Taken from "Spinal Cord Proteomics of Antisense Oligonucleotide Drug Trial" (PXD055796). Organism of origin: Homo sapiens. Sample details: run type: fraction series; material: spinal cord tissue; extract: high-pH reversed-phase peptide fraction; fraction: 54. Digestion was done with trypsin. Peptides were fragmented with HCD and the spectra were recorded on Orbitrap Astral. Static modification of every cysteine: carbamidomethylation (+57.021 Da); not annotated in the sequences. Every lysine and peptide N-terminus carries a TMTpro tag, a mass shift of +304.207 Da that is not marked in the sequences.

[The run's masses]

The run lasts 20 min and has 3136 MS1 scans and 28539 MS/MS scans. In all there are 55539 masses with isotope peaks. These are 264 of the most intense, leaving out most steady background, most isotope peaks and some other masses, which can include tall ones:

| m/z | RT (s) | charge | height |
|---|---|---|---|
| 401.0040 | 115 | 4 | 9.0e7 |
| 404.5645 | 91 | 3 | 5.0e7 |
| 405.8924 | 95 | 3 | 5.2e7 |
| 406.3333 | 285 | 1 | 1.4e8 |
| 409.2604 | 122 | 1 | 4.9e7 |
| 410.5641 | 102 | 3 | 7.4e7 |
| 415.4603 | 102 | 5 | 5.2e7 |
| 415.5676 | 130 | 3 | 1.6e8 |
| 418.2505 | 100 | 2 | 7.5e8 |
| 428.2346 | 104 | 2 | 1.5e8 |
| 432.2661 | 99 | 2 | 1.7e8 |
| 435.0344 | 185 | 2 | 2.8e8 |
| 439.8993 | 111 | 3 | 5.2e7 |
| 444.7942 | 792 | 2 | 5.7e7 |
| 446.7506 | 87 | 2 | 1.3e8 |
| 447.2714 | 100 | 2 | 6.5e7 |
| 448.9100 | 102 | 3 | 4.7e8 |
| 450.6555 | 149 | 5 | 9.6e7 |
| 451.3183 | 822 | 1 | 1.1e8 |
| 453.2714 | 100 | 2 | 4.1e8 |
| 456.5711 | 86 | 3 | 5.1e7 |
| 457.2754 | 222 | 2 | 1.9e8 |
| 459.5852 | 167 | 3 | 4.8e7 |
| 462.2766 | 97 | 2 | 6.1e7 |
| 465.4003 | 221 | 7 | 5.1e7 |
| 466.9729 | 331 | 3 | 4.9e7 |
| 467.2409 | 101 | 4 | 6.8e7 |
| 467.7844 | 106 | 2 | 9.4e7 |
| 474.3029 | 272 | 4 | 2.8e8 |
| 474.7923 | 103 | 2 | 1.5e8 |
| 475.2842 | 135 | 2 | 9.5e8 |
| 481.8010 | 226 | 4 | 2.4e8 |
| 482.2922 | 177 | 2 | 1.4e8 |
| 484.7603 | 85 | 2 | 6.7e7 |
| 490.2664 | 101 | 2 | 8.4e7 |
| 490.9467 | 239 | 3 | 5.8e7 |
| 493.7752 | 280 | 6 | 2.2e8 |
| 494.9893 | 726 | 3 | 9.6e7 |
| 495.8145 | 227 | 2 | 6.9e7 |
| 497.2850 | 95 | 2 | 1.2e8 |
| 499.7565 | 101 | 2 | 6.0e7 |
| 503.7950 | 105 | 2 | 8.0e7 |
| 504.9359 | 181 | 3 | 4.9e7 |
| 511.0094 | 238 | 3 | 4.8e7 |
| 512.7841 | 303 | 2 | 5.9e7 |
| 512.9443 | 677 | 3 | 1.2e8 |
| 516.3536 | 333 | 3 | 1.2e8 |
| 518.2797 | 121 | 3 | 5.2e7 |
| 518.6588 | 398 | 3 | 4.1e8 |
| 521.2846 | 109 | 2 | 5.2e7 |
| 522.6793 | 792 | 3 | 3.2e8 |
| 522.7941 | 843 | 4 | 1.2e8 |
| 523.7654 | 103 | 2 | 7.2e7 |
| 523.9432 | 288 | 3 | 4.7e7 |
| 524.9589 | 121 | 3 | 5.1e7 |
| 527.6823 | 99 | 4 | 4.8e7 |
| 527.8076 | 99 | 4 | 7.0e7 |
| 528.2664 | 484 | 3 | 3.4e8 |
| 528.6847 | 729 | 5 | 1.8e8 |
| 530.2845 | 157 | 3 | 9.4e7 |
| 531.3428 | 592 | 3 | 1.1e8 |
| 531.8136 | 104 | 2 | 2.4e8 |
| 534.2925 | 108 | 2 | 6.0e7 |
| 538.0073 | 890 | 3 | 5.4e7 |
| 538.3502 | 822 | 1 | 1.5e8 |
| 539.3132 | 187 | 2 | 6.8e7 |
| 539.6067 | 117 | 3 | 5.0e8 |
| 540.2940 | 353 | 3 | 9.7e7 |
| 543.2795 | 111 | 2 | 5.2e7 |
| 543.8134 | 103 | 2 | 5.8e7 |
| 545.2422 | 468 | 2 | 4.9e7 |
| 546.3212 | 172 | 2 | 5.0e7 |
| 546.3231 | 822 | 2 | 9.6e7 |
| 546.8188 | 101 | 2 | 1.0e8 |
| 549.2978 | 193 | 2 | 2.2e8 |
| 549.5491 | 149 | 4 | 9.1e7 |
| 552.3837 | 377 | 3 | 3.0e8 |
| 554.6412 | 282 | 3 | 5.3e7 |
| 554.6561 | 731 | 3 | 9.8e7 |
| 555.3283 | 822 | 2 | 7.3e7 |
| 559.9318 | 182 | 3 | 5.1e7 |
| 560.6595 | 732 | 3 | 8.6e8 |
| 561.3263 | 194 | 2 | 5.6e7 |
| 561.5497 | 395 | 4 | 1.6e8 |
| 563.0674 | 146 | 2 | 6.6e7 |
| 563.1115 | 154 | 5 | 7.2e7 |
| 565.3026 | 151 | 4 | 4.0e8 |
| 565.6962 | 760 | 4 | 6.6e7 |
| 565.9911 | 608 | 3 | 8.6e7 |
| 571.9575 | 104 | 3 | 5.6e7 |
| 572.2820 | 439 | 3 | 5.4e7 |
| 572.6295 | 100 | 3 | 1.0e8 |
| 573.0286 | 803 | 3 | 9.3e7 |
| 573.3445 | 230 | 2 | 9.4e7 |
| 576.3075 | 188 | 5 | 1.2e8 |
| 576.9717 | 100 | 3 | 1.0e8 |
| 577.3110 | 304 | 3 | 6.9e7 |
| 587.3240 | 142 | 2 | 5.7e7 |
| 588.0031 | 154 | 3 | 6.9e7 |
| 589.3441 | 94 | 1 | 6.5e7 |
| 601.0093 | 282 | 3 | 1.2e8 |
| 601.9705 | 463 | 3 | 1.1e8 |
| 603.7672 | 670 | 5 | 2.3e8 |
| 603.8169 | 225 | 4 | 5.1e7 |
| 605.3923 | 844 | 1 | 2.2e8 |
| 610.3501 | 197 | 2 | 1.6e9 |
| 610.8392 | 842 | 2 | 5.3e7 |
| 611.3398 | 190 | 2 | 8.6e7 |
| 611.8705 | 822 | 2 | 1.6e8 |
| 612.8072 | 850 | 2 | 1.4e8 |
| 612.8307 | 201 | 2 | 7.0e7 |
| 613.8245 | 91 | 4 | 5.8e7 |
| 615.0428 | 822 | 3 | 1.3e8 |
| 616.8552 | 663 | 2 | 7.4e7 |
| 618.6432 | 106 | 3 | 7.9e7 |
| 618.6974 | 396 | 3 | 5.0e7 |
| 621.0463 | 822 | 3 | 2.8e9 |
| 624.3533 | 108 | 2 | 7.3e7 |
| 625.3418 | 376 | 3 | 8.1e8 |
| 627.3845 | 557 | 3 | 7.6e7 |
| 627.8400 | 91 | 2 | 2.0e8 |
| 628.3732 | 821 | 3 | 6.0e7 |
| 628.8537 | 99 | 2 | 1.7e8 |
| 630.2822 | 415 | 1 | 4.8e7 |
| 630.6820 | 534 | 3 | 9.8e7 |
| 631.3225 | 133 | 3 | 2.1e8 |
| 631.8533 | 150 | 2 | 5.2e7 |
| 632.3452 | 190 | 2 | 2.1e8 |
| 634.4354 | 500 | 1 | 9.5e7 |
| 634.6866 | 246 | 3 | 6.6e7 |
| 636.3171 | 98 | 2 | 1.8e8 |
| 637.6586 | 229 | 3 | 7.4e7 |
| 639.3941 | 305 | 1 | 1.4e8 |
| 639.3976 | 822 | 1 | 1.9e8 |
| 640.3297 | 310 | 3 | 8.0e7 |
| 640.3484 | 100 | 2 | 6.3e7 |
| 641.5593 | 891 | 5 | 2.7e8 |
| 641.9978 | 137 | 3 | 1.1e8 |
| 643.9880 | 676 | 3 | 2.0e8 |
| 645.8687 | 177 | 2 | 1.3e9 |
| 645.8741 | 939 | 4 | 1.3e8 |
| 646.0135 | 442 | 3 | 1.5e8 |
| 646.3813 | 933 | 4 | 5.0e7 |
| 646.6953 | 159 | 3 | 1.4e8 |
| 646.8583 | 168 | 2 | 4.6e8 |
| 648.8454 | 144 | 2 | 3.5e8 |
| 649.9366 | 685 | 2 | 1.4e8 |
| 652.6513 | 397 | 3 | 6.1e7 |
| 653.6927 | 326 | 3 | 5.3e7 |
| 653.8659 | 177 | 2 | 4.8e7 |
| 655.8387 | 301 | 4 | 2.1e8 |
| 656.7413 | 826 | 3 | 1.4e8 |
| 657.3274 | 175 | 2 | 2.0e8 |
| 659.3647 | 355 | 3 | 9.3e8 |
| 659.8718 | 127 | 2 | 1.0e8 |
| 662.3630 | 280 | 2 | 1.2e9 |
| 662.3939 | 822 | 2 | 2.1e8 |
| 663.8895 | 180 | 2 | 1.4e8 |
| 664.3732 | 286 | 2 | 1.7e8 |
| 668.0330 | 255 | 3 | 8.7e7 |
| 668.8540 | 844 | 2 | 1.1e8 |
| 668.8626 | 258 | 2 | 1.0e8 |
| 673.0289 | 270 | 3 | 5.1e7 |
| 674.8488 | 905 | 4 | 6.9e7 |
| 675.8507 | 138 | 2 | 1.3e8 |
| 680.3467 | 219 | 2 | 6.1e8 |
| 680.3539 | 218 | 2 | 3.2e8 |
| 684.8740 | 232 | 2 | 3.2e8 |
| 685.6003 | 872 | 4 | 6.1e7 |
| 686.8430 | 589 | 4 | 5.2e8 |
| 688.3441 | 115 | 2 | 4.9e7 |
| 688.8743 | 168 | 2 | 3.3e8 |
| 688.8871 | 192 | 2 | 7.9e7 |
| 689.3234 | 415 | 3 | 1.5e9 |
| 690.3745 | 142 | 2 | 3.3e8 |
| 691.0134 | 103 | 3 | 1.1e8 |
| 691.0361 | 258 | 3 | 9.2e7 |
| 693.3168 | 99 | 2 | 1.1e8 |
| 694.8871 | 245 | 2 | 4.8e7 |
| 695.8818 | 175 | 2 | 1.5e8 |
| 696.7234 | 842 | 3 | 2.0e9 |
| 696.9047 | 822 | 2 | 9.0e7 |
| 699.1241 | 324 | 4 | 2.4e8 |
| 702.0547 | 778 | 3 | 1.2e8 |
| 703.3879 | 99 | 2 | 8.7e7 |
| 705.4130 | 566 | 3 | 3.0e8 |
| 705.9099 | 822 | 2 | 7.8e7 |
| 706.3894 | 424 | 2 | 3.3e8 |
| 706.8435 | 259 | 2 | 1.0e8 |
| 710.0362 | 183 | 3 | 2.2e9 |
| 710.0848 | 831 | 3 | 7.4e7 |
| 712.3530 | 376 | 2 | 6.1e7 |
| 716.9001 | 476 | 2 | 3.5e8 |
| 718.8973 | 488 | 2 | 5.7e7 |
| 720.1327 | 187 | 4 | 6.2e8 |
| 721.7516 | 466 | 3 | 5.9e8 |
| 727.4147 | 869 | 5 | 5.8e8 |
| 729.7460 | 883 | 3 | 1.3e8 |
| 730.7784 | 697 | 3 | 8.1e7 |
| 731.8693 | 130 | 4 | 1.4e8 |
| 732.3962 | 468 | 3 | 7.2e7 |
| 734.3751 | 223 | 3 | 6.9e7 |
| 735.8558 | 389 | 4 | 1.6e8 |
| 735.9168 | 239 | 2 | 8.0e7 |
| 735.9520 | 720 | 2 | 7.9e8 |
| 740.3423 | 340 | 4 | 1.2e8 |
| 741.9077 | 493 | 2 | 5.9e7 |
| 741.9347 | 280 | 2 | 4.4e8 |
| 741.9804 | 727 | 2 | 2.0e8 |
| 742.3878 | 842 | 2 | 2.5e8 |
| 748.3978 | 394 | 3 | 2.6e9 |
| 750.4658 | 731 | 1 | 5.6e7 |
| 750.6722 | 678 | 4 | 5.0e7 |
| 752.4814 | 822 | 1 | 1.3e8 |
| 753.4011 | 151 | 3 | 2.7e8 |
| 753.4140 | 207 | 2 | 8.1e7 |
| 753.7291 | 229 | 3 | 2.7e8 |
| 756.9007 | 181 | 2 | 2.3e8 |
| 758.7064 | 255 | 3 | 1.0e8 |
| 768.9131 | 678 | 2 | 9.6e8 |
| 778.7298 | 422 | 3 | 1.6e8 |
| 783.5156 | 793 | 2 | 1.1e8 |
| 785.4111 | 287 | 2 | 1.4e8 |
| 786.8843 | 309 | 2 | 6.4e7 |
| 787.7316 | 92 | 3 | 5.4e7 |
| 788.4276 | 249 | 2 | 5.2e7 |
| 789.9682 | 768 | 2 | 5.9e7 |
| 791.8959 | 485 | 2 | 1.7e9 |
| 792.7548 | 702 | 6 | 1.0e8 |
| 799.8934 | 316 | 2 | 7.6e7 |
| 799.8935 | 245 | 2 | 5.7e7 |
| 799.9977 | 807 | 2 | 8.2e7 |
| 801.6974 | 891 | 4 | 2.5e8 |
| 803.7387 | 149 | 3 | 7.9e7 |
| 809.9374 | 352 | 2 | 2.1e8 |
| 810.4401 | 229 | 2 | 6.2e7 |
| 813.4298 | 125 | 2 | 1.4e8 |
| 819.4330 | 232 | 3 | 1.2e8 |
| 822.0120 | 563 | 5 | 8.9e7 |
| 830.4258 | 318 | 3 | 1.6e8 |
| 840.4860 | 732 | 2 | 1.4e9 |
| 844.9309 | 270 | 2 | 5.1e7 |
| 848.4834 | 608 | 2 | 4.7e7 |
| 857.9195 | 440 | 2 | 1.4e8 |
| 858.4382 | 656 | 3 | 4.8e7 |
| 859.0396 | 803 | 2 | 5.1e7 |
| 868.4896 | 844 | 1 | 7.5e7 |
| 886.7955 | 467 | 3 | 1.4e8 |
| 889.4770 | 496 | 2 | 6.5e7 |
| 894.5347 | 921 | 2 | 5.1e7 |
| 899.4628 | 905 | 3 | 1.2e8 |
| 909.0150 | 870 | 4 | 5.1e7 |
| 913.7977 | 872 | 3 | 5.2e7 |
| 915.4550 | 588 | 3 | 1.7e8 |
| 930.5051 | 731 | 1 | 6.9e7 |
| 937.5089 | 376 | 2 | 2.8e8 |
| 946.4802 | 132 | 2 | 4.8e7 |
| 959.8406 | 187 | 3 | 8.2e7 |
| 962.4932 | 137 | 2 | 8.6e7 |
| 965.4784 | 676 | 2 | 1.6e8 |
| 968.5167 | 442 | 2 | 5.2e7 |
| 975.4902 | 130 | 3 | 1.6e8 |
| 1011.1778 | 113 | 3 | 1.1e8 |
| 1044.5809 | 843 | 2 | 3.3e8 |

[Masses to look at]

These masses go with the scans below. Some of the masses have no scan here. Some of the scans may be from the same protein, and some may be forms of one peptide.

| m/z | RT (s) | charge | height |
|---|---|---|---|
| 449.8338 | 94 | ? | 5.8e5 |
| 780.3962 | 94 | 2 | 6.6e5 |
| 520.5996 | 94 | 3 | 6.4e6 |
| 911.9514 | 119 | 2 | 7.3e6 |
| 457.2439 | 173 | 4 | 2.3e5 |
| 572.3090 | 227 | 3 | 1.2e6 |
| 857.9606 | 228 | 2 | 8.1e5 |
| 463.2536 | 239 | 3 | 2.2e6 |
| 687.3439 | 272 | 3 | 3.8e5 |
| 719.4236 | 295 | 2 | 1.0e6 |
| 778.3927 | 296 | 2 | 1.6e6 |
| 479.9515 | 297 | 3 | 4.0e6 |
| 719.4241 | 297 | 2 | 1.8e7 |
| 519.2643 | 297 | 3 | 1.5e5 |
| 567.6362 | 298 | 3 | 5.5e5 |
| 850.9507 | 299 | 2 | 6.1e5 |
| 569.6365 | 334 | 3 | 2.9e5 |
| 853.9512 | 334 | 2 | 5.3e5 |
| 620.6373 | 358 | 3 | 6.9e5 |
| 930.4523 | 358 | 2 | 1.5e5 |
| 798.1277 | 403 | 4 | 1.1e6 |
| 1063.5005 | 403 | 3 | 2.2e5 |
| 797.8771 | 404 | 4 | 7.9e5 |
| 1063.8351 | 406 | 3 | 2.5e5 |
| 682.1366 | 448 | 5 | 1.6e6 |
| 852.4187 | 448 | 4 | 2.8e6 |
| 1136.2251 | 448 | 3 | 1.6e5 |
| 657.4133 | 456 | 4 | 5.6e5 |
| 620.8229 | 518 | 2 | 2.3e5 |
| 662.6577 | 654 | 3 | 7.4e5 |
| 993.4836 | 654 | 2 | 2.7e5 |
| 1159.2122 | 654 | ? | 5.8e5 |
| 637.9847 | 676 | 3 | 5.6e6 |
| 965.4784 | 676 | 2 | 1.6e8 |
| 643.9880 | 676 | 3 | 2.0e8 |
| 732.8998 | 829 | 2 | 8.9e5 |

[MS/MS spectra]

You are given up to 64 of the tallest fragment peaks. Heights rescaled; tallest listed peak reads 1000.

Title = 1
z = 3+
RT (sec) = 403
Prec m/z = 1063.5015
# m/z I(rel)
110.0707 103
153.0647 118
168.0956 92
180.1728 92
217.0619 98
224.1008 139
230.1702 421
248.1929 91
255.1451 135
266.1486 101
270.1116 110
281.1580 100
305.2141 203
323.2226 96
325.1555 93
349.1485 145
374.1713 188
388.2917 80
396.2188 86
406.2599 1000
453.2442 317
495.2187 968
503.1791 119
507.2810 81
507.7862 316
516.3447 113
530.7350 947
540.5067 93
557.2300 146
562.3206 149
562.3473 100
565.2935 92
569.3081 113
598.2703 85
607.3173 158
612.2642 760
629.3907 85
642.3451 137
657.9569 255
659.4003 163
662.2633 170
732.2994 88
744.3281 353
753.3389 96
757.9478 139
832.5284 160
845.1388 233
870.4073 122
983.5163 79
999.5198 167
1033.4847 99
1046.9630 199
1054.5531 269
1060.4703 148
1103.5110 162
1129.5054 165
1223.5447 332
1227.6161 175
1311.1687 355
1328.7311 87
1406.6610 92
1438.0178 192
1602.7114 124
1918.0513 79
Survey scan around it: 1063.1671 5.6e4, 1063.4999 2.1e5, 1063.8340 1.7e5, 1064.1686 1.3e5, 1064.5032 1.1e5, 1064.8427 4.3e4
Fragment matches:
H immonium: 110.07
whole tag: 305.21
a1+: 406.26
b5++: 495.22
b6++: 530.74
y2-H2O+: 562.35
b7++: 612.26
b10-H2O++: 744.33
b10++: 753.34
b15++: 1046.96
b6+: 1060.47
b16++: 1103.51
b7+: 1223.54
y8+: 1227.62
Proposed sequence: EECEHAYPGQITQNMLCAGDEK
Assignment confidence: fairly high
Source protein: Kallikrein-6 (KLK6, Q92876)

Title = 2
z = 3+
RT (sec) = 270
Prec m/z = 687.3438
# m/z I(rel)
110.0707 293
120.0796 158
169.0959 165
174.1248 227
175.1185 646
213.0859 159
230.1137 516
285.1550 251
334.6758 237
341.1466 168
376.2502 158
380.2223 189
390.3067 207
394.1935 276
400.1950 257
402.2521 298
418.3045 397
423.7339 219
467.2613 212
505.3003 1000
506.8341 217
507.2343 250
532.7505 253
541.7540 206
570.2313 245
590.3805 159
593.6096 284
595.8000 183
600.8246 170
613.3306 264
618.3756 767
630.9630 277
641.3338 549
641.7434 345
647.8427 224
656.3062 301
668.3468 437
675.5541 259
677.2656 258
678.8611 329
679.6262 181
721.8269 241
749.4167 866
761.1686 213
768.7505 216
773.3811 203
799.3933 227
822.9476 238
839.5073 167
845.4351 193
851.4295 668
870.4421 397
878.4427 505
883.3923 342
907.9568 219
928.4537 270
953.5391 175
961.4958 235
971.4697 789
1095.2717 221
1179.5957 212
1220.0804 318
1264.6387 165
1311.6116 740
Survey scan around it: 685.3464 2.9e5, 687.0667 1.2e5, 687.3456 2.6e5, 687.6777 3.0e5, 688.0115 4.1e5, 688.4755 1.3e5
Fragment matches:
H immonium: 110.07
y1+: 175.12
internal PD: 213.09
internal QT: 230.11
y5++: 334.68
internal PDQ: 341.15
b1+: 376.25
y6++: 400.20
y9-NH3++: 541.75
a3+: 590.38
b3+: 618.38
y11++: 656.31
y5+: 668.35
y12++: 721.83
b4+: 749.42
y6+: 799.39
b6+: 961.50
y8+: 971.47
y11+: 1311.61
Proposed sequence: AELMPDQTAMHEVQR
Assignment confidence: high
Source protein: DmX-like protein 2 (DMXL2, Q8TDJ6)

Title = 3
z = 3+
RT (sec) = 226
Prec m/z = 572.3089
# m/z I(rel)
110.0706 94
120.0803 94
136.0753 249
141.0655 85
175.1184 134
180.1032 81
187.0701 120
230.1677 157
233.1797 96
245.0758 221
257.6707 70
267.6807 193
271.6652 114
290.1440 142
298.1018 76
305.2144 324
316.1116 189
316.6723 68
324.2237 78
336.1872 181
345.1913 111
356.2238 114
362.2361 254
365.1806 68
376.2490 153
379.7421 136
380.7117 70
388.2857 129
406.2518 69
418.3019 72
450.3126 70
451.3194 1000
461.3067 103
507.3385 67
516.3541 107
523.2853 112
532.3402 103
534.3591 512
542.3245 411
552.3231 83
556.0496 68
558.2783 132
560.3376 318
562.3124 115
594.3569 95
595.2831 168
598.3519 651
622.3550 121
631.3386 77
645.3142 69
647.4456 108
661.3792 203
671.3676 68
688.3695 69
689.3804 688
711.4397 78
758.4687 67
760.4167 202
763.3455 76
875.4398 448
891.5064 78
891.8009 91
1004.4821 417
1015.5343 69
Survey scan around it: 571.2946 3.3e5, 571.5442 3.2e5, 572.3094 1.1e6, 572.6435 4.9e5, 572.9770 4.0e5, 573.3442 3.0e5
Fragment matches:
internal AD: 187.07
internal DE: 245.08
internal EAD-H2O: 298.10
whole tag: 305.21
internal EAD: 316.11
y3-CH4SO++: 324.22
y3++: 356.22
b1+: 362.24
y1+: 451.32
a3+: 532.34
y2-CH4SO+: 534.36
b3-H2O+: 542.32
b3+: 560.34
y2+: 598.35
y3-CH4SO+: 647.45
b4-H2O+: 671.37
b4+: 689.38
y3+: 711.44
b5+: 760.42
b6+: 875.44
y5-CH4SO+: 891.51
b7+: 1004.48
Proposed sequence: GPTEADELM(+15.99)K
Assignment confidence: high
Source protein: Glucose-6-phosphate 1-dehydrogenase (G6PD, P11413)

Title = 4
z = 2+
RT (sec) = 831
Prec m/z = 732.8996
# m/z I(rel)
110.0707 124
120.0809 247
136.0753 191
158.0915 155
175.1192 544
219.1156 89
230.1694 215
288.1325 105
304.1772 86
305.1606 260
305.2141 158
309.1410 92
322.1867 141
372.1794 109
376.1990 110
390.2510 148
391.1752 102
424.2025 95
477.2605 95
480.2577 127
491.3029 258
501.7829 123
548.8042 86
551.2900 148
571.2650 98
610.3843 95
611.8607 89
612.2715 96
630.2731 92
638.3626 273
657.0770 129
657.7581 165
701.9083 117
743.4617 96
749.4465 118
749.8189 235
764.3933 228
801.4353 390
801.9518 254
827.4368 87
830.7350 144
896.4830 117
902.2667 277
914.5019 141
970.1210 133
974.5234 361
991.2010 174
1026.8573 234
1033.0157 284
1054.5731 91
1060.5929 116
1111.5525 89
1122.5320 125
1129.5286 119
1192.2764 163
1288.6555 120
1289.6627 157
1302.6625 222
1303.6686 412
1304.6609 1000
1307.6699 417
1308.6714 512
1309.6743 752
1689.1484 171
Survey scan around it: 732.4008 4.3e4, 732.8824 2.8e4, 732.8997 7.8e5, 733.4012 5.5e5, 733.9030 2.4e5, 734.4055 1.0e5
Fragment matches:
F immonium: 120.08
Y immonium: 136.08
y1-NH3+: 158.09
y1+: 175.12
y2-H2O+: 304.18
y2-NH3+: 305.16
whole tag: 305.21
y2+: 322.19
y3-NH3+: 376.20
y4+: 480.26
b1+: 491.30
y5+: 551.29
b2+: 638.36
b3+: 801.44
y7+: 827.44
b4-H2O+: 896.48
b4+: 914.50
y8+: 974.52
b6-H2O+: 1054.57
Proposed sequence: WFYIASAFR
Assignment confidence: high
Source protein: Alpha-1-acid glycoprotein 2 (ORM2, P19652) (or a close relative)

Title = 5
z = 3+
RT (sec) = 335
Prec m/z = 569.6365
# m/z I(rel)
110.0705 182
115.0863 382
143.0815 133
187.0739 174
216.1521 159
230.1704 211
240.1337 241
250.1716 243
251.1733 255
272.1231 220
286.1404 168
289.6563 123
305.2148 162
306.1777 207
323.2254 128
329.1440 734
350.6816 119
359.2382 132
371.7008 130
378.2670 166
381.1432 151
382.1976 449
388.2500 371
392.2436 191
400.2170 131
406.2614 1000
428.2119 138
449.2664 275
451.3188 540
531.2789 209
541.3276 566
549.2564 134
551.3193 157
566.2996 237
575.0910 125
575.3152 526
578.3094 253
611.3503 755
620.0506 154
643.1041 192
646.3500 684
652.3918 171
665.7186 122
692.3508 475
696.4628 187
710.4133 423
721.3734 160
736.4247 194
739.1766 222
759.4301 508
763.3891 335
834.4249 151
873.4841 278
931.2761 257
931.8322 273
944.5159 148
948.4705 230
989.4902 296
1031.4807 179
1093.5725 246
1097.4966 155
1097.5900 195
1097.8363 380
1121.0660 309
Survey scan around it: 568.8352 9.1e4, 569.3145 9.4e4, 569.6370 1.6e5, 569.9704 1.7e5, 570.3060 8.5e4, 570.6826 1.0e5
Fragment matches:
whole tag: 305.21
y3+: 359.24
b1+: 392.24
b2+: 449.27
y5+: 575.32
b3+: 578.31
y6+: 646.35
b4+: 692.35
y7+: 759.43
b5+: 763.39
b6+: 834.42
y8+: 873.48
y9+: 944.52
b7+: 948.47
Proposed sequence: SGENAANIASELAR
Assignment confidence: high
Source protein: Adhesion G protein-coupled receptor L1 (ADGRL1, O94910)

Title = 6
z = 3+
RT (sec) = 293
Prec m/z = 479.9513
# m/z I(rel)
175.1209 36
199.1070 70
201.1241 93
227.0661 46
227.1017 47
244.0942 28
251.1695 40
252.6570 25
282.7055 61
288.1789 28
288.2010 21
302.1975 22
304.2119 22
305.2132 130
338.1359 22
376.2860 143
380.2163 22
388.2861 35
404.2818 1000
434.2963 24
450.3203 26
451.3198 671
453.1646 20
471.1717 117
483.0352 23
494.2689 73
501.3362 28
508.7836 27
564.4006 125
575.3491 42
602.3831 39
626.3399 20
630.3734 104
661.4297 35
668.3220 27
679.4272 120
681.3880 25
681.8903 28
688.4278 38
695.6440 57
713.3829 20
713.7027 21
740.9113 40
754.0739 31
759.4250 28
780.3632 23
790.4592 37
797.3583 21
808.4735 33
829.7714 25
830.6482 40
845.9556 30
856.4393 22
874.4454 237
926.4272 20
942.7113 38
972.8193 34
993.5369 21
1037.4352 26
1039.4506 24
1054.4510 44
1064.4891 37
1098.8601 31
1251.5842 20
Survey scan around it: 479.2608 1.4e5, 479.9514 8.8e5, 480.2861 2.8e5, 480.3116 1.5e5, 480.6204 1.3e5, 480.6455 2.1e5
Fragment matches:
internal PE-CO: 199.11
internal PE: 227.10
y2++: 282.71
whole tag: 305.21
a1+: 376.29
b1+: 404.28
y1-NH3+: 434.30
y1+: 451.32
internal PEED: 471.17
b2+: 501.34
y6-H2O++: 508.78
y2+: 564.40
a3+: 602.38
b3+: 630.37
y3+: 679.43
b4+: 759.43
y4-H2O+: 790.46
y4+: 808.47
b5-H2O+: 856.44
b5+: 874.45
Proposed sequence: VPEEDLK
Assignment confidence: high
Source protein: T-complex protein 1 subunit eta (CCT7, Q99832)

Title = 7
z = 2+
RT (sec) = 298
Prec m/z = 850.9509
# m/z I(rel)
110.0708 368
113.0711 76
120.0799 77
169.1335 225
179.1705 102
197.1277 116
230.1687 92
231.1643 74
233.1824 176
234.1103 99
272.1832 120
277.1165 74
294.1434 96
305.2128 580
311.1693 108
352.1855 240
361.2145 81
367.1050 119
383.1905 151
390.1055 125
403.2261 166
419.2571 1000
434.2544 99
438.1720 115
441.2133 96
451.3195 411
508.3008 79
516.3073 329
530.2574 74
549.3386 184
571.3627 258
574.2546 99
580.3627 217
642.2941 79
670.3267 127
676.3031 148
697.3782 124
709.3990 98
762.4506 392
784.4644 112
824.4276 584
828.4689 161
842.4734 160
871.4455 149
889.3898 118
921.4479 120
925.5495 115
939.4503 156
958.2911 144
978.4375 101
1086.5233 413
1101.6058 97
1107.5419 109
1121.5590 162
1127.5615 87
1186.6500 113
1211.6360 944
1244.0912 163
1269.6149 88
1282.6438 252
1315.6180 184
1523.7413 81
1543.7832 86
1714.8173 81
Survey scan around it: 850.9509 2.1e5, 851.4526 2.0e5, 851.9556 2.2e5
Fragment matches:
F immonium: 120.08
whole tag: 305.21
b1+: 419.26
y1+: 451.32
b2+: 516.31
y2+: 580.36
y3+: 709.40
b4+: 762.45
y4+: 824.43
y5-H2O+: 921.45
y5+: 939.45
y6+: 1086.52
b7+: 1121.56
y8+: 1282.64
Proposed sequence: NPVFDDEEK
Assignment confidence: high
Source protein: ADP-ribosylation factor-binding protein GGA3 (GGA3, Q9NZ52)

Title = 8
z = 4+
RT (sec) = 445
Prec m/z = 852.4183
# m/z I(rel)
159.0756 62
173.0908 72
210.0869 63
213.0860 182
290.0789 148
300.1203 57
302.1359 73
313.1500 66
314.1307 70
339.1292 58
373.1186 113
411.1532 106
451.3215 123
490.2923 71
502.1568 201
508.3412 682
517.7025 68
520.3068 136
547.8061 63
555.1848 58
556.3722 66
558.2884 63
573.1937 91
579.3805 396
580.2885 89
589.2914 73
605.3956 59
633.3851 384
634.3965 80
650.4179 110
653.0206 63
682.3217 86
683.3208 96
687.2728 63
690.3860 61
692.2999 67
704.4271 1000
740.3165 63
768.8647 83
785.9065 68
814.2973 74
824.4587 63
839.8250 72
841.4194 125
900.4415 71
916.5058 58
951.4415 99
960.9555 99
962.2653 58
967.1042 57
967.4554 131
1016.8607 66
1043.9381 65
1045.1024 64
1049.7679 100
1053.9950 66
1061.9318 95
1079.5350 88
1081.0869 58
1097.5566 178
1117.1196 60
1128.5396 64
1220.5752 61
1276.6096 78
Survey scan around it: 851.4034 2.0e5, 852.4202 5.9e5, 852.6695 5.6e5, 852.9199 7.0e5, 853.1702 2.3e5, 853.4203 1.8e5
Fragment matches:
internal AS: 159.08
internal AT: 173.09
internal PD: 213.09
internal CE: 290.08
internal TAE: 302.14
internal PDC: 373.12
y1+: 451.32
internal PDCE: 502.16
y2+: 508.34
b3+: 520.31
internal PDCEA: 573.19
y3+: 579.38
a4+: 605.40
b4+: 633.39
y4+: 650.42
b5+: 704.43
y13++: 785.91
b7+: 916.51
y8-H2O+: 1079.54
y8+: 1097.56
b10+: 1276.61
Proposed sequence: SAGLAPDCEASATAETTVSSVGTCEAAGK
Assignment confidence: fairly high
Source protein: Adenosine 5'-monophosphoramidase HINT3 (HINT3, Q9NQE9)

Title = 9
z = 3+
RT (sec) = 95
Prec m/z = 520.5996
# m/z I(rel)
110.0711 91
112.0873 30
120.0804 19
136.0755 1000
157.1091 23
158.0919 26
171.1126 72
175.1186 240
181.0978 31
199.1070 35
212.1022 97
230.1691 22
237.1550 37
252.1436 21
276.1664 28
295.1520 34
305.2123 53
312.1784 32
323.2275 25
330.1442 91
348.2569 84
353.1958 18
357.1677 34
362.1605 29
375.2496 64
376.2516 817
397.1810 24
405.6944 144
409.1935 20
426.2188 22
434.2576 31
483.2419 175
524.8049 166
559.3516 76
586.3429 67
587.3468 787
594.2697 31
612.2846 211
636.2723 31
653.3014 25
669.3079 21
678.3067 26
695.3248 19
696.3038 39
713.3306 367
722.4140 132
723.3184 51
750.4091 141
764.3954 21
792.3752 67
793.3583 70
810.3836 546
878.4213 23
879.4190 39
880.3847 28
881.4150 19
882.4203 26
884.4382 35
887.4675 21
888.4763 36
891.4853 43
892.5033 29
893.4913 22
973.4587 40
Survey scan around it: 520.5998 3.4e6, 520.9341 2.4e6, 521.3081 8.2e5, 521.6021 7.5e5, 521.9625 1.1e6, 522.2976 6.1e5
Fragment matches:
H immonium: 110.07
R-NH3 immonium: 112.09
Y immonium: 136.08
y1-H2O+: 157.11
y1-NH3+: 158.09
internal PT-CO: 171.11
y1+: 175.12
internal PT-H2O: 181.10
internal PT: 199.11
internal PN: 212.10
y2-NH3+: 295.15
whole tag: 305.21
y2+: 312.18
a1+: 348.26
y6++: 357.17
b1+: 376.25
y7-NH3++: 397.18
y7++: 405.69
y3-NH3+: 409.19
y3+: 426.22
y4+: 483.24
a3+: 559.35
b3+: 587.35
y5-H2O+: 594.27
y5+: 612.28
internal PTEGNH: 636.27
y6-H2O+: 695.32
y6-NH3+: 696.30
y6+: 713.33
a4+: 722.41
b4+: 750.41
y7-H2O+: 792.38
y7-NH3+: 793.36
y7+: 810.38
Proposed sequence: APNYPTEGNHR
Assignment confidence: high
Source protein: NIF3-like protein 1 (NIF3L1, Q9GZT8)

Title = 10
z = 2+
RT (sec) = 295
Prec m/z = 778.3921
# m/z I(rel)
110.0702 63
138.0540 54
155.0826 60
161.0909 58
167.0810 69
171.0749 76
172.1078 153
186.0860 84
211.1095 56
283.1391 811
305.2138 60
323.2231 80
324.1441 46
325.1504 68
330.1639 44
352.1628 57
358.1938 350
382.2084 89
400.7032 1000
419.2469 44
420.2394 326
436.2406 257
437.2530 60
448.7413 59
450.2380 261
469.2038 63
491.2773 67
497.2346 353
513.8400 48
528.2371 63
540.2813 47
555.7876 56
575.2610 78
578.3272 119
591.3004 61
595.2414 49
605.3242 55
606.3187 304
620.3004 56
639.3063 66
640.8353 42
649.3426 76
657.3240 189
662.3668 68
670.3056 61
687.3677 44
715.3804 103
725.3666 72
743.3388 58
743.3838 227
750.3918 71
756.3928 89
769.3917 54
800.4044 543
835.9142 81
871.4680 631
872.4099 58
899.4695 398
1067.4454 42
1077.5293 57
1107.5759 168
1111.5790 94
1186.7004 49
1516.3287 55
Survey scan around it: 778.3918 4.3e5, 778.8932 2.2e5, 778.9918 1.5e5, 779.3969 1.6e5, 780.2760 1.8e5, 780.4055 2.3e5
Fragment matches:
H immonium: 110.07
y2+: 161.09
internal PGQ: 283.14
whole tag: 305.21
internal VPGQ: 382.21
b1+: 420.24
internal PGQVD: 497.23
a2+: 578.33
b8++: 591.30
b2+: 606.32
y7-H2O+: 639.31
b9++: 640.84
y7+: 657.32
a3+: 715.38
b3-H2O+: 725.37
b3+: 743.38
y8+: 756.39
precursor-H2O++: 769.39
b4+: 800.40
a5+: 871.47
b5+: 899.47
Proposed sequence: DWHGVPGQVDAA
Assignment confidence: high
Source protein: Vitronectin (VTN, P04004)

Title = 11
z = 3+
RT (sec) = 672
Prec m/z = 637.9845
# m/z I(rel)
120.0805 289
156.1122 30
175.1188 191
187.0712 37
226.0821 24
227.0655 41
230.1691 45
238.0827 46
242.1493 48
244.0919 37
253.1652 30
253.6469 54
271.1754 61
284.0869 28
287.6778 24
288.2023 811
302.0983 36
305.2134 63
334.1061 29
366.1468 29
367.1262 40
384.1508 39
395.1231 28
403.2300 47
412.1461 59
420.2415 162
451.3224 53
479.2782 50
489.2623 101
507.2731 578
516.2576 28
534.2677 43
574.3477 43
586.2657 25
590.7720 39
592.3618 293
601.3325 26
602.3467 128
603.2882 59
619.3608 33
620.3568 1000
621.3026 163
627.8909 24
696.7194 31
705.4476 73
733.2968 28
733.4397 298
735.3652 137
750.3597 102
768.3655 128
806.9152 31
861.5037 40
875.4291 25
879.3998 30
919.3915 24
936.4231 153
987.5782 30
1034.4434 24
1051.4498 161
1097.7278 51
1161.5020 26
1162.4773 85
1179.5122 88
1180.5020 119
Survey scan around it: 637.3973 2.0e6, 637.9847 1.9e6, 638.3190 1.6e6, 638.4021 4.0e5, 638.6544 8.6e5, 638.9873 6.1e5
Fragment matches: no assignments
Proposed sequence: unidentified

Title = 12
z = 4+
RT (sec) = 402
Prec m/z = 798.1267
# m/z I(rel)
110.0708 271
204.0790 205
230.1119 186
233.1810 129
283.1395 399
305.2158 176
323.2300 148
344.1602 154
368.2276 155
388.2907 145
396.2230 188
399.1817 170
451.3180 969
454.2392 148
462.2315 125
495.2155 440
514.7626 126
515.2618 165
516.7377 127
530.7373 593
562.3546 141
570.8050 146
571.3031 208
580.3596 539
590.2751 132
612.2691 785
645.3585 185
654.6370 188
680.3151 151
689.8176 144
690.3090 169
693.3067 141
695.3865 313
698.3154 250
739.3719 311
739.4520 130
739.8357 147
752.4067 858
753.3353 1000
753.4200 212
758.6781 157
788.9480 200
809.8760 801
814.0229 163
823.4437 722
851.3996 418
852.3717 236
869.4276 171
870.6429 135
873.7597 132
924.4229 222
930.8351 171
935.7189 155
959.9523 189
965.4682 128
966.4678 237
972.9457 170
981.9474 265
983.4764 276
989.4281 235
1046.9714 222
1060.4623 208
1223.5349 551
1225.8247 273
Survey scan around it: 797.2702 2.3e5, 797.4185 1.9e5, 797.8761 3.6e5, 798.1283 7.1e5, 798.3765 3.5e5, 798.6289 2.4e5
Fragment matches:
H immonium: 110.07
internal TQ: 230.11
internal PGQ: 283.14
whole tag: 305.22
internal PGQI: 396.22
y1+: 451.32
b5++: 495.22
b6++: 530.74
y2-H2O+: 562.35
y2+: 580.36
b7++: 612.27
y3+: 695.39
y4+: 752.41
b10++: 753.34
b11++: 809.88
y5+: 823.44
b12-H2O++: 851.40
b4+: 852.37
b13++: 924.42
y6-H2O+: 965.47
y6-H2O+ isotope: 966.47
b14-NH3++: 972.95
y6+: 983.48
b5+: 989.43
b15++: 1046.97
b6+: 1060.46
b7+: 1223.53
Proposed sequence: EECEHAYPGQITQNMLCAGDEK with an M+1 precursor
Assignment confidence: high
Source protein: Kallikrein-6 (KLK6, Q92876)

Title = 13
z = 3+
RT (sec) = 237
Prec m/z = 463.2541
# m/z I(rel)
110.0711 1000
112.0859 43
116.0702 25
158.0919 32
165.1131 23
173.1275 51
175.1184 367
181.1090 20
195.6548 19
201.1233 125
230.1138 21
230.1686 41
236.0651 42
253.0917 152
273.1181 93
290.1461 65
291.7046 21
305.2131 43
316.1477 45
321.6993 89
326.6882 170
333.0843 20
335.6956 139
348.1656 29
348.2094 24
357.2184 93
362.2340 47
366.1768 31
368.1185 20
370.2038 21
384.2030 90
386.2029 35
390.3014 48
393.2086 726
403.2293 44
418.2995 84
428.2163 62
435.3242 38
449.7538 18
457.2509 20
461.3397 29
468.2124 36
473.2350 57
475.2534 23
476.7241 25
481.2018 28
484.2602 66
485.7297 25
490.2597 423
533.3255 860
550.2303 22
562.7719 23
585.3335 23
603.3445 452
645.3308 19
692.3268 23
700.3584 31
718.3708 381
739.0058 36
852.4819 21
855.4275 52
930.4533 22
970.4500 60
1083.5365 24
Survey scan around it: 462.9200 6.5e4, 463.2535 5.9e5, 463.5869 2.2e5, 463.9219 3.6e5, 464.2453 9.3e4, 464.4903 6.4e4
Fragment matches:
H immonium: 110.07
R-NH3 immonium: 112.09
y1-NH3+: 158.09
internal LS-CO: 173.13
y1+: 175.12
internal LS: 201.12
internal DH: 253.09
y2-NH3+: 273.12
y2+: 290.15
whole tag: 305.21
internal DLS: 316.15
b3-H2O++: 326.69
b3++: 335.70
internal HDL: 366.18
internal DHD: 368.12
b4-H2O++: 384.20
y3-NH3+: 386.20
a1+: 390.30
b4++: 393.21
y3+: 403.23
b1+: 418.30
y7++: 428.22
b5++: 449.75
precursor-H2O+++: 457.25
y4-NH3+: 473.24
y8-H2O++: 476.72
internal DHDL: 481.20
b6-H2O++: 484.26
y8++: 485.73
y4+: 490.26
b2+: 533.33
y5-H2O+: 585.33
y5+: 603.34
y6-H2O+: 700.36
y6+: 718.37
y7+: 855.43
y8+: 970.45
Proposed sequence: LDHDLSLDR
Assignment confidence: high
Source protein: DmX-like protein 2 (DMXL2, Q8TDJ6)

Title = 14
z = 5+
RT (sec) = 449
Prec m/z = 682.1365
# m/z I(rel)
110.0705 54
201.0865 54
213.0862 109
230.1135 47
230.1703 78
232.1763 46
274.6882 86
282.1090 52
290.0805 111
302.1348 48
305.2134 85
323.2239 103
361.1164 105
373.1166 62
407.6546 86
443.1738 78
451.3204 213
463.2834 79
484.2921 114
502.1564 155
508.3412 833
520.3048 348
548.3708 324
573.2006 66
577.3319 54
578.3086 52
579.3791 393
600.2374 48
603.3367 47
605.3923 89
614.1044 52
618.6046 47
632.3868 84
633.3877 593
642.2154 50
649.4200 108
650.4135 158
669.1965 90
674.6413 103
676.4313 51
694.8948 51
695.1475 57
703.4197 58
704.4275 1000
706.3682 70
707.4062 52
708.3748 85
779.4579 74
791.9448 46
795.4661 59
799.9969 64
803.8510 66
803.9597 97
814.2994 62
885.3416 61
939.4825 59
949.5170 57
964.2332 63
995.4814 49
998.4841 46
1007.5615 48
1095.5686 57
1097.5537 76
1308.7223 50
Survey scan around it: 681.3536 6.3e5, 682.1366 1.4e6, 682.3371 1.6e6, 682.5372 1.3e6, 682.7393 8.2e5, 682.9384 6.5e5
The same neutral mass as scan 8, in a different charge state and at about the same time. Recurring here: scan 8's b3+, b4+, b5+, y1+, y2+, y3+, y4+ and y8+.
Fragment matches:
internal EA: 201.09
internal PD: 213.09
internal ASA: 230.11
internal CE: 290.08
internal TAE: 302.13
whole tag: 305.21
internal CEA: 361.12
internal PDC: 373.12
y1+: 451.32
b2+: 463.28
internal PDCE: 502.16
y2+: 508.34
b3+: 520.30
internal PDCEA: 573.20
y3+: 579.38
a4+: 605.39
b4+: 633.39
y4+: 650.41
a5+: 676.43
b5+: 704.43
y5+: 779.46
y6+: 939.48
y8+: 1097.55
Proposed sequence: SAGLAPDCEASATAETTVSSVGTCEAAGK
Assignment confidence: fairly high
Source protein: Adenosine 5'-monophosphoramidase HINT3 (HINT3, Q9NQE9)

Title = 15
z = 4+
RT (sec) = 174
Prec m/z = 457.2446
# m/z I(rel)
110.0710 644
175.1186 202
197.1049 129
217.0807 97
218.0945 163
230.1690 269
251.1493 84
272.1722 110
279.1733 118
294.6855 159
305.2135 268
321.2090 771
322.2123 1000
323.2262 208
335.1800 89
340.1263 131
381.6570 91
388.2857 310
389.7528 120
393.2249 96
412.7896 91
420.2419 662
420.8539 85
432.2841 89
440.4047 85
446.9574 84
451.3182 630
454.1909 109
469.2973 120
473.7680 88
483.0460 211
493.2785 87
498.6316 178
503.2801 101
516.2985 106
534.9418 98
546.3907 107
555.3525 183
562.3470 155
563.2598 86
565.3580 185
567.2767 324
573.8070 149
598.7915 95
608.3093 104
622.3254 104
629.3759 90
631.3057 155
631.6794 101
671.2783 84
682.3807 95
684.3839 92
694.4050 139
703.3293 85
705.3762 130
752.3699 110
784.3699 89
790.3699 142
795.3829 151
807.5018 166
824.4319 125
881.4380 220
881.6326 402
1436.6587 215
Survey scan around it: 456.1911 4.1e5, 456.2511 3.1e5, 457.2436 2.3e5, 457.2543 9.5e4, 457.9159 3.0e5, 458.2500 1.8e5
Fragment matches:
H immonium: 110.07
whole tag: 305.21
internal DSH: 340.13
b1+: 420.24
y1+: 451.32
b2-CH4SO+: 503.28
y6++: 516.30
y2+: 565.36
b2+: 567.28
y7++: 573.81
b8++: 631.31
y3+: 694.41
b4+: 795.38
y4+: 807.50
Proposed sequence: DM(+15.99)LDSHLENK
Assignment confidence: high
Source protein: NIF3-like protein 1 (NIF3L1, Q9GZT8)

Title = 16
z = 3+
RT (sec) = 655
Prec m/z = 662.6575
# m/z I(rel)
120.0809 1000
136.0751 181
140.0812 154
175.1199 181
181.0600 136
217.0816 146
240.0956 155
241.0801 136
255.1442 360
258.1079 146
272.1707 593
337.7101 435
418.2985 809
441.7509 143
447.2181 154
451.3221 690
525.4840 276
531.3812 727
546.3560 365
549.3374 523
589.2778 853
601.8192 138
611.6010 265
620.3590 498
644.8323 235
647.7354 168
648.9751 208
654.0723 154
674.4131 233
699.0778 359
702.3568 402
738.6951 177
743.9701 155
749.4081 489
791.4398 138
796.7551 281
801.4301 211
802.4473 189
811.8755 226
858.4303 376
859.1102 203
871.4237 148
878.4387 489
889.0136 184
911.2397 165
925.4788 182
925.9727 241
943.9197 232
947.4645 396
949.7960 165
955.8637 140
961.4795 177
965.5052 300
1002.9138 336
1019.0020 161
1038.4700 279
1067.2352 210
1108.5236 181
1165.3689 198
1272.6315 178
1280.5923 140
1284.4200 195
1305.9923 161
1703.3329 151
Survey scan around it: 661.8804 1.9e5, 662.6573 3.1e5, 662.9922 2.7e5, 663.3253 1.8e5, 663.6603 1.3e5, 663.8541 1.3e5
Fragment matches:
F immonium: 120.08
y1+: 175.12
y2-NH3+: 255.14
y2+: 272.17
b1+: 418.30
y5+: 589.28
b3+: 620.36
y6+: 702.36
b4+: 749.41
y7+: 801.43
b5+: 878.44
b6+: 1038.47
y9+: 1108.52
Proposed sequence: ISDEECFVLGMEPR
Assignment confidence: high
Source protein: DNA-directed RNA polymerase II subunit RPB1 (POLR2A, P24928)

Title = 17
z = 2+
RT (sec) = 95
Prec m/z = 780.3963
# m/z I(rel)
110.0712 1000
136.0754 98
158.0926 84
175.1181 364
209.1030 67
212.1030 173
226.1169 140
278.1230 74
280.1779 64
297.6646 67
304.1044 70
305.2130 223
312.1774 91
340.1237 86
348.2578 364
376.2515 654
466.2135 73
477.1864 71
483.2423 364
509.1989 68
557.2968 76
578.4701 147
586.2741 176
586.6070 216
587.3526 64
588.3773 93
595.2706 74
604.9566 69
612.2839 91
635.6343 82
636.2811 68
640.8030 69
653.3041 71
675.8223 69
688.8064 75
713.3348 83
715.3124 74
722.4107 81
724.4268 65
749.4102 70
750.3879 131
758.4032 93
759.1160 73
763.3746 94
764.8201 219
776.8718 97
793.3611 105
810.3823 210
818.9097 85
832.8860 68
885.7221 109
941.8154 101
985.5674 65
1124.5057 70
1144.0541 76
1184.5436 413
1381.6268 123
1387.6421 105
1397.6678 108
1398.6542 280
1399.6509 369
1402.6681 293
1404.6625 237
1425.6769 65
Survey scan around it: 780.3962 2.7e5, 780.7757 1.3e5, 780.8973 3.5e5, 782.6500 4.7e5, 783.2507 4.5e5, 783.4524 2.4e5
The same neutral mass as scan 9, in a different charge state and at about the same time. Shared peaks include scan 9's b1+, b3+, y1+, y2+, y4+, y5+, y6+ and y7+.
Fragment matches:
H immonium: 110.07
Y immonium: 136.08
y1-NH3+: 158.09
y1+: 175.12
internal PN: 212.10
whole tag: 305.21
y2+: 312.18
a1+: 348.26
b1+: 376.25
y4-NH3+: 466.21
y4+: 483.24
b3+: 587.35
y5+: 612.28
y6+: 713.33
y7-NH3+: 793.36
y7+: 810.38
y10+: 1184.54
Proposed sequence: APNYPTEGNHR
Assignment confidence: high
Source protein: NIF3-like protein 1 (NIF3L1, Q9GZT8)

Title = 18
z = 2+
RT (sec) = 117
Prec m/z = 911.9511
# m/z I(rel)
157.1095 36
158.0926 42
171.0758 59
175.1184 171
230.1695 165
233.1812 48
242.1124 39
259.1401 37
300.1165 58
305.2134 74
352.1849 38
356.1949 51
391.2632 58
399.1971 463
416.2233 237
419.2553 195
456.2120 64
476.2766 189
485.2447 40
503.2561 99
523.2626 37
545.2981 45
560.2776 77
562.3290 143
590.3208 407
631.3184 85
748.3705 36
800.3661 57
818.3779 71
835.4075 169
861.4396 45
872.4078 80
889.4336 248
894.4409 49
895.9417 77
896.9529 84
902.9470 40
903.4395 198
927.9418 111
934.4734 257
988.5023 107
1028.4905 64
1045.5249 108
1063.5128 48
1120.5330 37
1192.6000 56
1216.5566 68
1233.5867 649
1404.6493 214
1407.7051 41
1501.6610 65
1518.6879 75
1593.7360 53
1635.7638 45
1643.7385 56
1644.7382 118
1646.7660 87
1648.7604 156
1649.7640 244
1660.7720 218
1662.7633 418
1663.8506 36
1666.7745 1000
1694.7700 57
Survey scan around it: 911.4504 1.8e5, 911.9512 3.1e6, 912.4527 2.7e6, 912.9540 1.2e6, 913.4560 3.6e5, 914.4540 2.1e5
Fragment matches:
y1-H2O+: 157.11
y1-NH3+: 158.09
internal P(+15.99)G: 171.08
y1+: 175.12
internal P(+15.99)GA: 242.11
internal P(+15.99)GE: 300.12
whole tag: 305.21
a1+: 391.26
y4-NH3+: 399.20
y4+: 416.22
b1+: 419.26
internal P(+15.99)GEVG: 456.21
b2+: 476.28
y5-H2O+: 485.24
y5+: 503.26
y11-H2O++: 523.26
y6+: 560.28
a3+: 562.33
b3+: 590.32
y7+: 631.32
y9-NH3+: 818.38
y9+: 835.41
a6+: 861.44
b6-NH3+: 872.41
b6+: 889.43
precursor-H2O++: 902.95
precursor-NH3++: 903.44
y10+: 934.47
b7+: 988.50
b8-NH3+: 1028.49
b8+: 1045.52
y11+: 1063.51
y12+: 1120.53
b9+: 1192.60
y13-NH3+: 1216.56
y13+: 1233.59
y15+: 1404.65
b15+: 1648.76
b15+ isotope: 1649.76
Proposed sequence: NGNP(+15.99)GEVGFAGSP(+15.99)GAR
Assignment confidence: medium
Source protein: Collagen alpha-2(V) chain (COL5A2, P05997), if the peptide is right

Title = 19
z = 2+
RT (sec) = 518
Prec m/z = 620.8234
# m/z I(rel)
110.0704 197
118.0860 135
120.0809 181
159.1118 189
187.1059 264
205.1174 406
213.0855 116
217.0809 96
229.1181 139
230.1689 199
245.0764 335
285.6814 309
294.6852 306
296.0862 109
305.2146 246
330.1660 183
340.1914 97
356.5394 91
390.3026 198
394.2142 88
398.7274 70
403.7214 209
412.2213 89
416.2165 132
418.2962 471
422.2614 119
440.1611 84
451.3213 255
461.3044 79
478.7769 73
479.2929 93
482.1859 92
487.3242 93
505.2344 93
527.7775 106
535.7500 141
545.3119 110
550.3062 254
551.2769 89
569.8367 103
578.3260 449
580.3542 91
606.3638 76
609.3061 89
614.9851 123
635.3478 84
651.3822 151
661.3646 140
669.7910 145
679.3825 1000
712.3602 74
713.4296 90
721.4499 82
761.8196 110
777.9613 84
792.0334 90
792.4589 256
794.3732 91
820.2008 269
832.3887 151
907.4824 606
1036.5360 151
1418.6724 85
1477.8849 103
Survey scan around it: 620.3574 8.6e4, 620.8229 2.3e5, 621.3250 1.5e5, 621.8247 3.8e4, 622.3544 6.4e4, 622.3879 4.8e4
Fragment matches:
y1+: 118.09
y2-H2O+: 187.11
y2+: 205.12
whole tag: 305.21
internal TLD: 330.17
a1+: 390.30
b1+: 418.30
b2+: 578.33
a3+: 651.38
b3-H2O+: 661.36
b3+: 679.38
b4+: 792.46
b5+: 907.48
b6+: 1036.54
Proposed sequence: LCTLDESV
Assignment confidence: high
Source protein: NIF3-like protein 1 (NIF3L1, Q9GZT8)

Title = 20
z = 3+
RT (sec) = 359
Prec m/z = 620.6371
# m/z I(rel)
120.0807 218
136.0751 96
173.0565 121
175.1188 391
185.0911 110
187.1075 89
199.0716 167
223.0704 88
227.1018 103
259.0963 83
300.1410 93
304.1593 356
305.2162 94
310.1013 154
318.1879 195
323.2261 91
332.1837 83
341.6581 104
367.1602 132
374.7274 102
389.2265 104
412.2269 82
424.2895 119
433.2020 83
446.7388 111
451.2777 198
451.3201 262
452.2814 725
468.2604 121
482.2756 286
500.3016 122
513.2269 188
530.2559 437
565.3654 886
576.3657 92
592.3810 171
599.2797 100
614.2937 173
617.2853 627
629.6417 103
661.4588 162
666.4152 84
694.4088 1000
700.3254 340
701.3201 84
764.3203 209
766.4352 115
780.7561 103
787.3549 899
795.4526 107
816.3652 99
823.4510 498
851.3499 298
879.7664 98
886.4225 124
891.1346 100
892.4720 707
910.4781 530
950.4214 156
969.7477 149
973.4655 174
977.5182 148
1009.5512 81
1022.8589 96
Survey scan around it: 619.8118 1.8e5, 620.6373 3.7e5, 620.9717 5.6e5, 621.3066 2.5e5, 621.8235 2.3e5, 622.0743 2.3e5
Fragment matches:
F immonium: 120.08
y1+: 175.12
internal SP: 185.09
internal SV: 187.11
internal PE: 227.10
y5-H2O++: 300.14
y2+: 304.16
whole tag: 305.22
a1+: 424.29
y3+: 433.20
b1+: 452.28
y4-NH3+: 513.23
y4+: 530.26
b2+: 565.37
y5-H2O+: 599.28
y5+: 617.29
a3+: 666.42
b3+: 694.41
y6-CH4SO+: 700.33
y6+: 764.32
y7-CH4SO+: 787.35
a4+: 795.45
b4+: 823.45
y7+: 851.35
y8-CH4SO+: 886.42
b5-H2O+: 892.47
b5+: 910.48
y8+: 950.42
b6+: 1009.55
Proposed sequence: FLEESVSM(+15.99)SPEER
Assignment confidence: high
Source protein: Ubiquitin carboxyl-terminal hydrolase isozyme L3 (UCHL3, P15374)

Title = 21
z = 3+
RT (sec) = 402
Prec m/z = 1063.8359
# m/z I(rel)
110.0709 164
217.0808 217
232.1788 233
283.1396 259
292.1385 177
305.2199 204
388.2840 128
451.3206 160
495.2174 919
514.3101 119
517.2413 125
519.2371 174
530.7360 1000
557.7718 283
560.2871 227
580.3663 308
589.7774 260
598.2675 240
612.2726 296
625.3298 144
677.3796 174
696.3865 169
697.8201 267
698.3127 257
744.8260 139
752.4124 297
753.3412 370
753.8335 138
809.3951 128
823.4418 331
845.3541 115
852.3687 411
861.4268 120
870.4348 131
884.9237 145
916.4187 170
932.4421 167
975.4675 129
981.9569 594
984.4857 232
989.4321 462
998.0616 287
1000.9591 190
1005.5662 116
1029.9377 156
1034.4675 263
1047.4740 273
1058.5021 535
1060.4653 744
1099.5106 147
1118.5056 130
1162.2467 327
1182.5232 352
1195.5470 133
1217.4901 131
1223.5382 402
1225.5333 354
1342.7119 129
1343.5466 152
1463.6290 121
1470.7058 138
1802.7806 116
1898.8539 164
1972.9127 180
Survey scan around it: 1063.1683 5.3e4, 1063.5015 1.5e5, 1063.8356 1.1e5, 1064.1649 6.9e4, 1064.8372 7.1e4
Fragment matches:
H immonium: 110.07
internal PGQ: 283.14
y1+: 451.32
b5++: 495.22
b6++: 530.74
y2+: 580.37
b7++: 612.27
internal PGQITQ: 625.33
y3-H2O+: 677.38
b10-NH3++: 744.83
y4+: 752.41
b10++: 753.34
y5+: 823.44
b4+: 852.37
b5+: 989.43
b6+: 1060.47
b7+: 1223.54
Proposed sequence: EECEHAYPGQITQNMLCAGDEK with an M+1 precursor
Assignment confidence: medium
Close rivals: EECEHAYPGQITQN(+0.98)MLCAGDEK - very low
The 1 Da shift has two readings: isotope or deamidation.
Source protein: Kallikrein-6 (KLK6, Q92876)

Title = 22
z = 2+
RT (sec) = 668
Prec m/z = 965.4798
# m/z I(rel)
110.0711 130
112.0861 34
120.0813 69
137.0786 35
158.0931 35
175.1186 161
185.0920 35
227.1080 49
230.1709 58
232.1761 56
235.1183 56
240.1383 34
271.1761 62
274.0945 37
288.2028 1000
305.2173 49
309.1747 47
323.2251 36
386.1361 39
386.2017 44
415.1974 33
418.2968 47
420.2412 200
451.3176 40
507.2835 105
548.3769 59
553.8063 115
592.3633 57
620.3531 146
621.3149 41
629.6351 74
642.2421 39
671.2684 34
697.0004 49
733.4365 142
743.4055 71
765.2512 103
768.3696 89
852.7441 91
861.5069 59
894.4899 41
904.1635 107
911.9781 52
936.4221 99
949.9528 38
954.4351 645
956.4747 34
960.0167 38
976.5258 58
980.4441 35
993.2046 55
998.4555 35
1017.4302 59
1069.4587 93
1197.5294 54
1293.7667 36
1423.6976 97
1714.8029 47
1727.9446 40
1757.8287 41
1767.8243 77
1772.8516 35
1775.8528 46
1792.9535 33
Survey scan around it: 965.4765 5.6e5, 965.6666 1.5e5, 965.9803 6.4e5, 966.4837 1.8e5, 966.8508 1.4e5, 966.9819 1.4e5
Fragment matches:
R-NH3 immonium: 112.09
F immonium: 120.08
y1-NH3+: 158.09
y1+: 175.12
y2-NH3+: 271.18
y2+: 288.20
y3-NH3+: 386.20
b1+: 420.24
a3+: 592.36
b3+: 620.35
b4+: 733.44
y6+: 768.37
b5+: 861.51
y8-H2O+: 936.42
y8+: 954.44
precursor-H2O++: 956.47
b6+: 976.53
y9+: 1069.46
y10+: 1197.53
y12+: 1423.70
Proposed sequence: DSLLQDGEFSMDLR
Assignment confidence: high
Source protein: Profilin-1 (PFN1, P07737)

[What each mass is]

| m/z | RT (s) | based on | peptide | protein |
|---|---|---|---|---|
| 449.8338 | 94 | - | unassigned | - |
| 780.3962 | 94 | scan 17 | APNYPTEGNHR | NIF3L1 |
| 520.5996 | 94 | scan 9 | APNYPTEGNHR | NIF3L1 |
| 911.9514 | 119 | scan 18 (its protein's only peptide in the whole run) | NGNP(+15.99)GEVGFAGSP(+15.99)GAR (uncertain) | COL5A2, if the peptide is right (rests on one peptide) |
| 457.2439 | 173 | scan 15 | DM(+15.99)LDSHLENK | NIF3L1 |
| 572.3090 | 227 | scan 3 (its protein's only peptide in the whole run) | GPTEADELM(+15.99)K | G6PD (rests on one peptide) |
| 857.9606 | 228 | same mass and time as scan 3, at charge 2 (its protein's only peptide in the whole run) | GPTEADELM(+15.99)K | G6PD (rests on one peptide) |
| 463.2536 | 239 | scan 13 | LDHDLSLDR | DMXL2 |
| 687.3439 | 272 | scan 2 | AELMPDQTAMHEVQR | DMXL2 |
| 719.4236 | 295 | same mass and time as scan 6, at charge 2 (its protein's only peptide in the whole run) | VPEEDLK | CCT7 (rests on one peptide) |
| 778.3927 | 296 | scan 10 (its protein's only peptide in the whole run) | DWHGVPGQVDAA | VTN (rests on one peptide) |
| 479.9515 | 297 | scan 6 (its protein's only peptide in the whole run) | VPEEDLK | CCT7 (rests on one peptide) |
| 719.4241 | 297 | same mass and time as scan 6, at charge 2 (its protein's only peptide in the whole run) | VPEEDLK | CCT7 (rests on one peptide) |
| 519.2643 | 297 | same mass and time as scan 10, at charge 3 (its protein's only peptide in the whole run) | DWHGVPGQVDAA | VTN (rests on one peptide) |
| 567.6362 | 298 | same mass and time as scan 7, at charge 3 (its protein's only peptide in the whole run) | NPVFDDEEK | GGA3 (rests on one peptide) |
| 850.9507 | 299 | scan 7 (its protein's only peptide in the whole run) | NPVFDDEEK | GGA3 (rests on one peptide) |
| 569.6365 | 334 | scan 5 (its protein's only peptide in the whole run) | SGENAANIASELAR | ADGRL1 (rests on one peptide) |
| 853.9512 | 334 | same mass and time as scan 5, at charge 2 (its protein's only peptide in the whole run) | SGENAANIASELAR | ADGRL1 (rests on one peptide) |
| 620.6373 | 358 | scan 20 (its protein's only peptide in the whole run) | FLEESVSM(+15.99)SPEER | UCHL3 (rests on one peptide) |
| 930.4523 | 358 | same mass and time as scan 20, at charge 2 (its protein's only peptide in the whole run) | FLEESVSM(+15.99)SPEER | UCHL3 (rests on one peptide) |
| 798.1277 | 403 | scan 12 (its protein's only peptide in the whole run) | EECEHAYPGQITQNMLCAGDEK with an M+1 precursor | KLK6 (rests on one peptide) |
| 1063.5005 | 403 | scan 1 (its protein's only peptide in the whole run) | EECEHAYPGQITQNMLCAGDEK | KLK6 (rests on one peptide) |
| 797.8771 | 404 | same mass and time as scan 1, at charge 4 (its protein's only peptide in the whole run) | EECEHAYPGQITQNMLCAGDEK | KLK6 (rests on one peptide) |
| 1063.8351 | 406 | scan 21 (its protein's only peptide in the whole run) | EECEHAYPGQITQNMLCAGDEK with an M+1 precursor (uncertain) | KLK6 (rests on one peptide) |
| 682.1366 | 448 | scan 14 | SAGLAPDCEASATAETTVSSVGTCEAAGK | HINT3 |
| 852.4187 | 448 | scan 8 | SAGLAPDCEASATAETTVSSVGTCEAAGK | HINT3 |
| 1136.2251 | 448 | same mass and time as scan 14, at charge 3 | SAGLAPDCEASATAETTVSSVGTCEAAGK | HINT3 |
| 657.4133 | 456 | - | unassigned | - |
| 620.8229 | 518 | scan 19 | LCTLDESV | NIF3L1 |
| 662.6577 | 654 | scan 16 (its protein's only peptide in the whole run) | ISDEECFVLGMEPR | POLR2A (rests on one peptide) |
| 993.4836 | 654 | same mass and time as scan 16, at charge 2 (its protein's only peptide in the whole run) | ISDEECFVLGMEPR | POLR2A (rests on one peptide) |
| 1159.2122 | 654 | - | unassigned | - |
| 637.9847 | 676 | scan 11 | unassigned | - |
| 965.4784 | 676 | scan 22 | DSLLQDGEFSMDLR | PFN1 |
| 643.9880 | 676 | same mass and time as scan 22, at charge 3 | DSLLQDGEFSMDLR | PFN1 |
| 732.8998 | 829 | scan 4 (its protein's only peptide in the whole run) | WFYIASAFR | ORM2 (or a close relative) (rests on one peptide) |

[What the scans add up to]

- Scans 2 and 13: 2 peptides of DmX-like protein 2 (DMXL2, Q8TDJ6). These scans cover residues 332-346 and 446-454 of its 3036 residues.
- Scans 9, 15, 17 and 19: 3 peptides of NIF3-like protein 1 (NIF3L1, Q9GZT8). These scans cover residues 158-168, 253-260 and 352-361 of its 377 residues.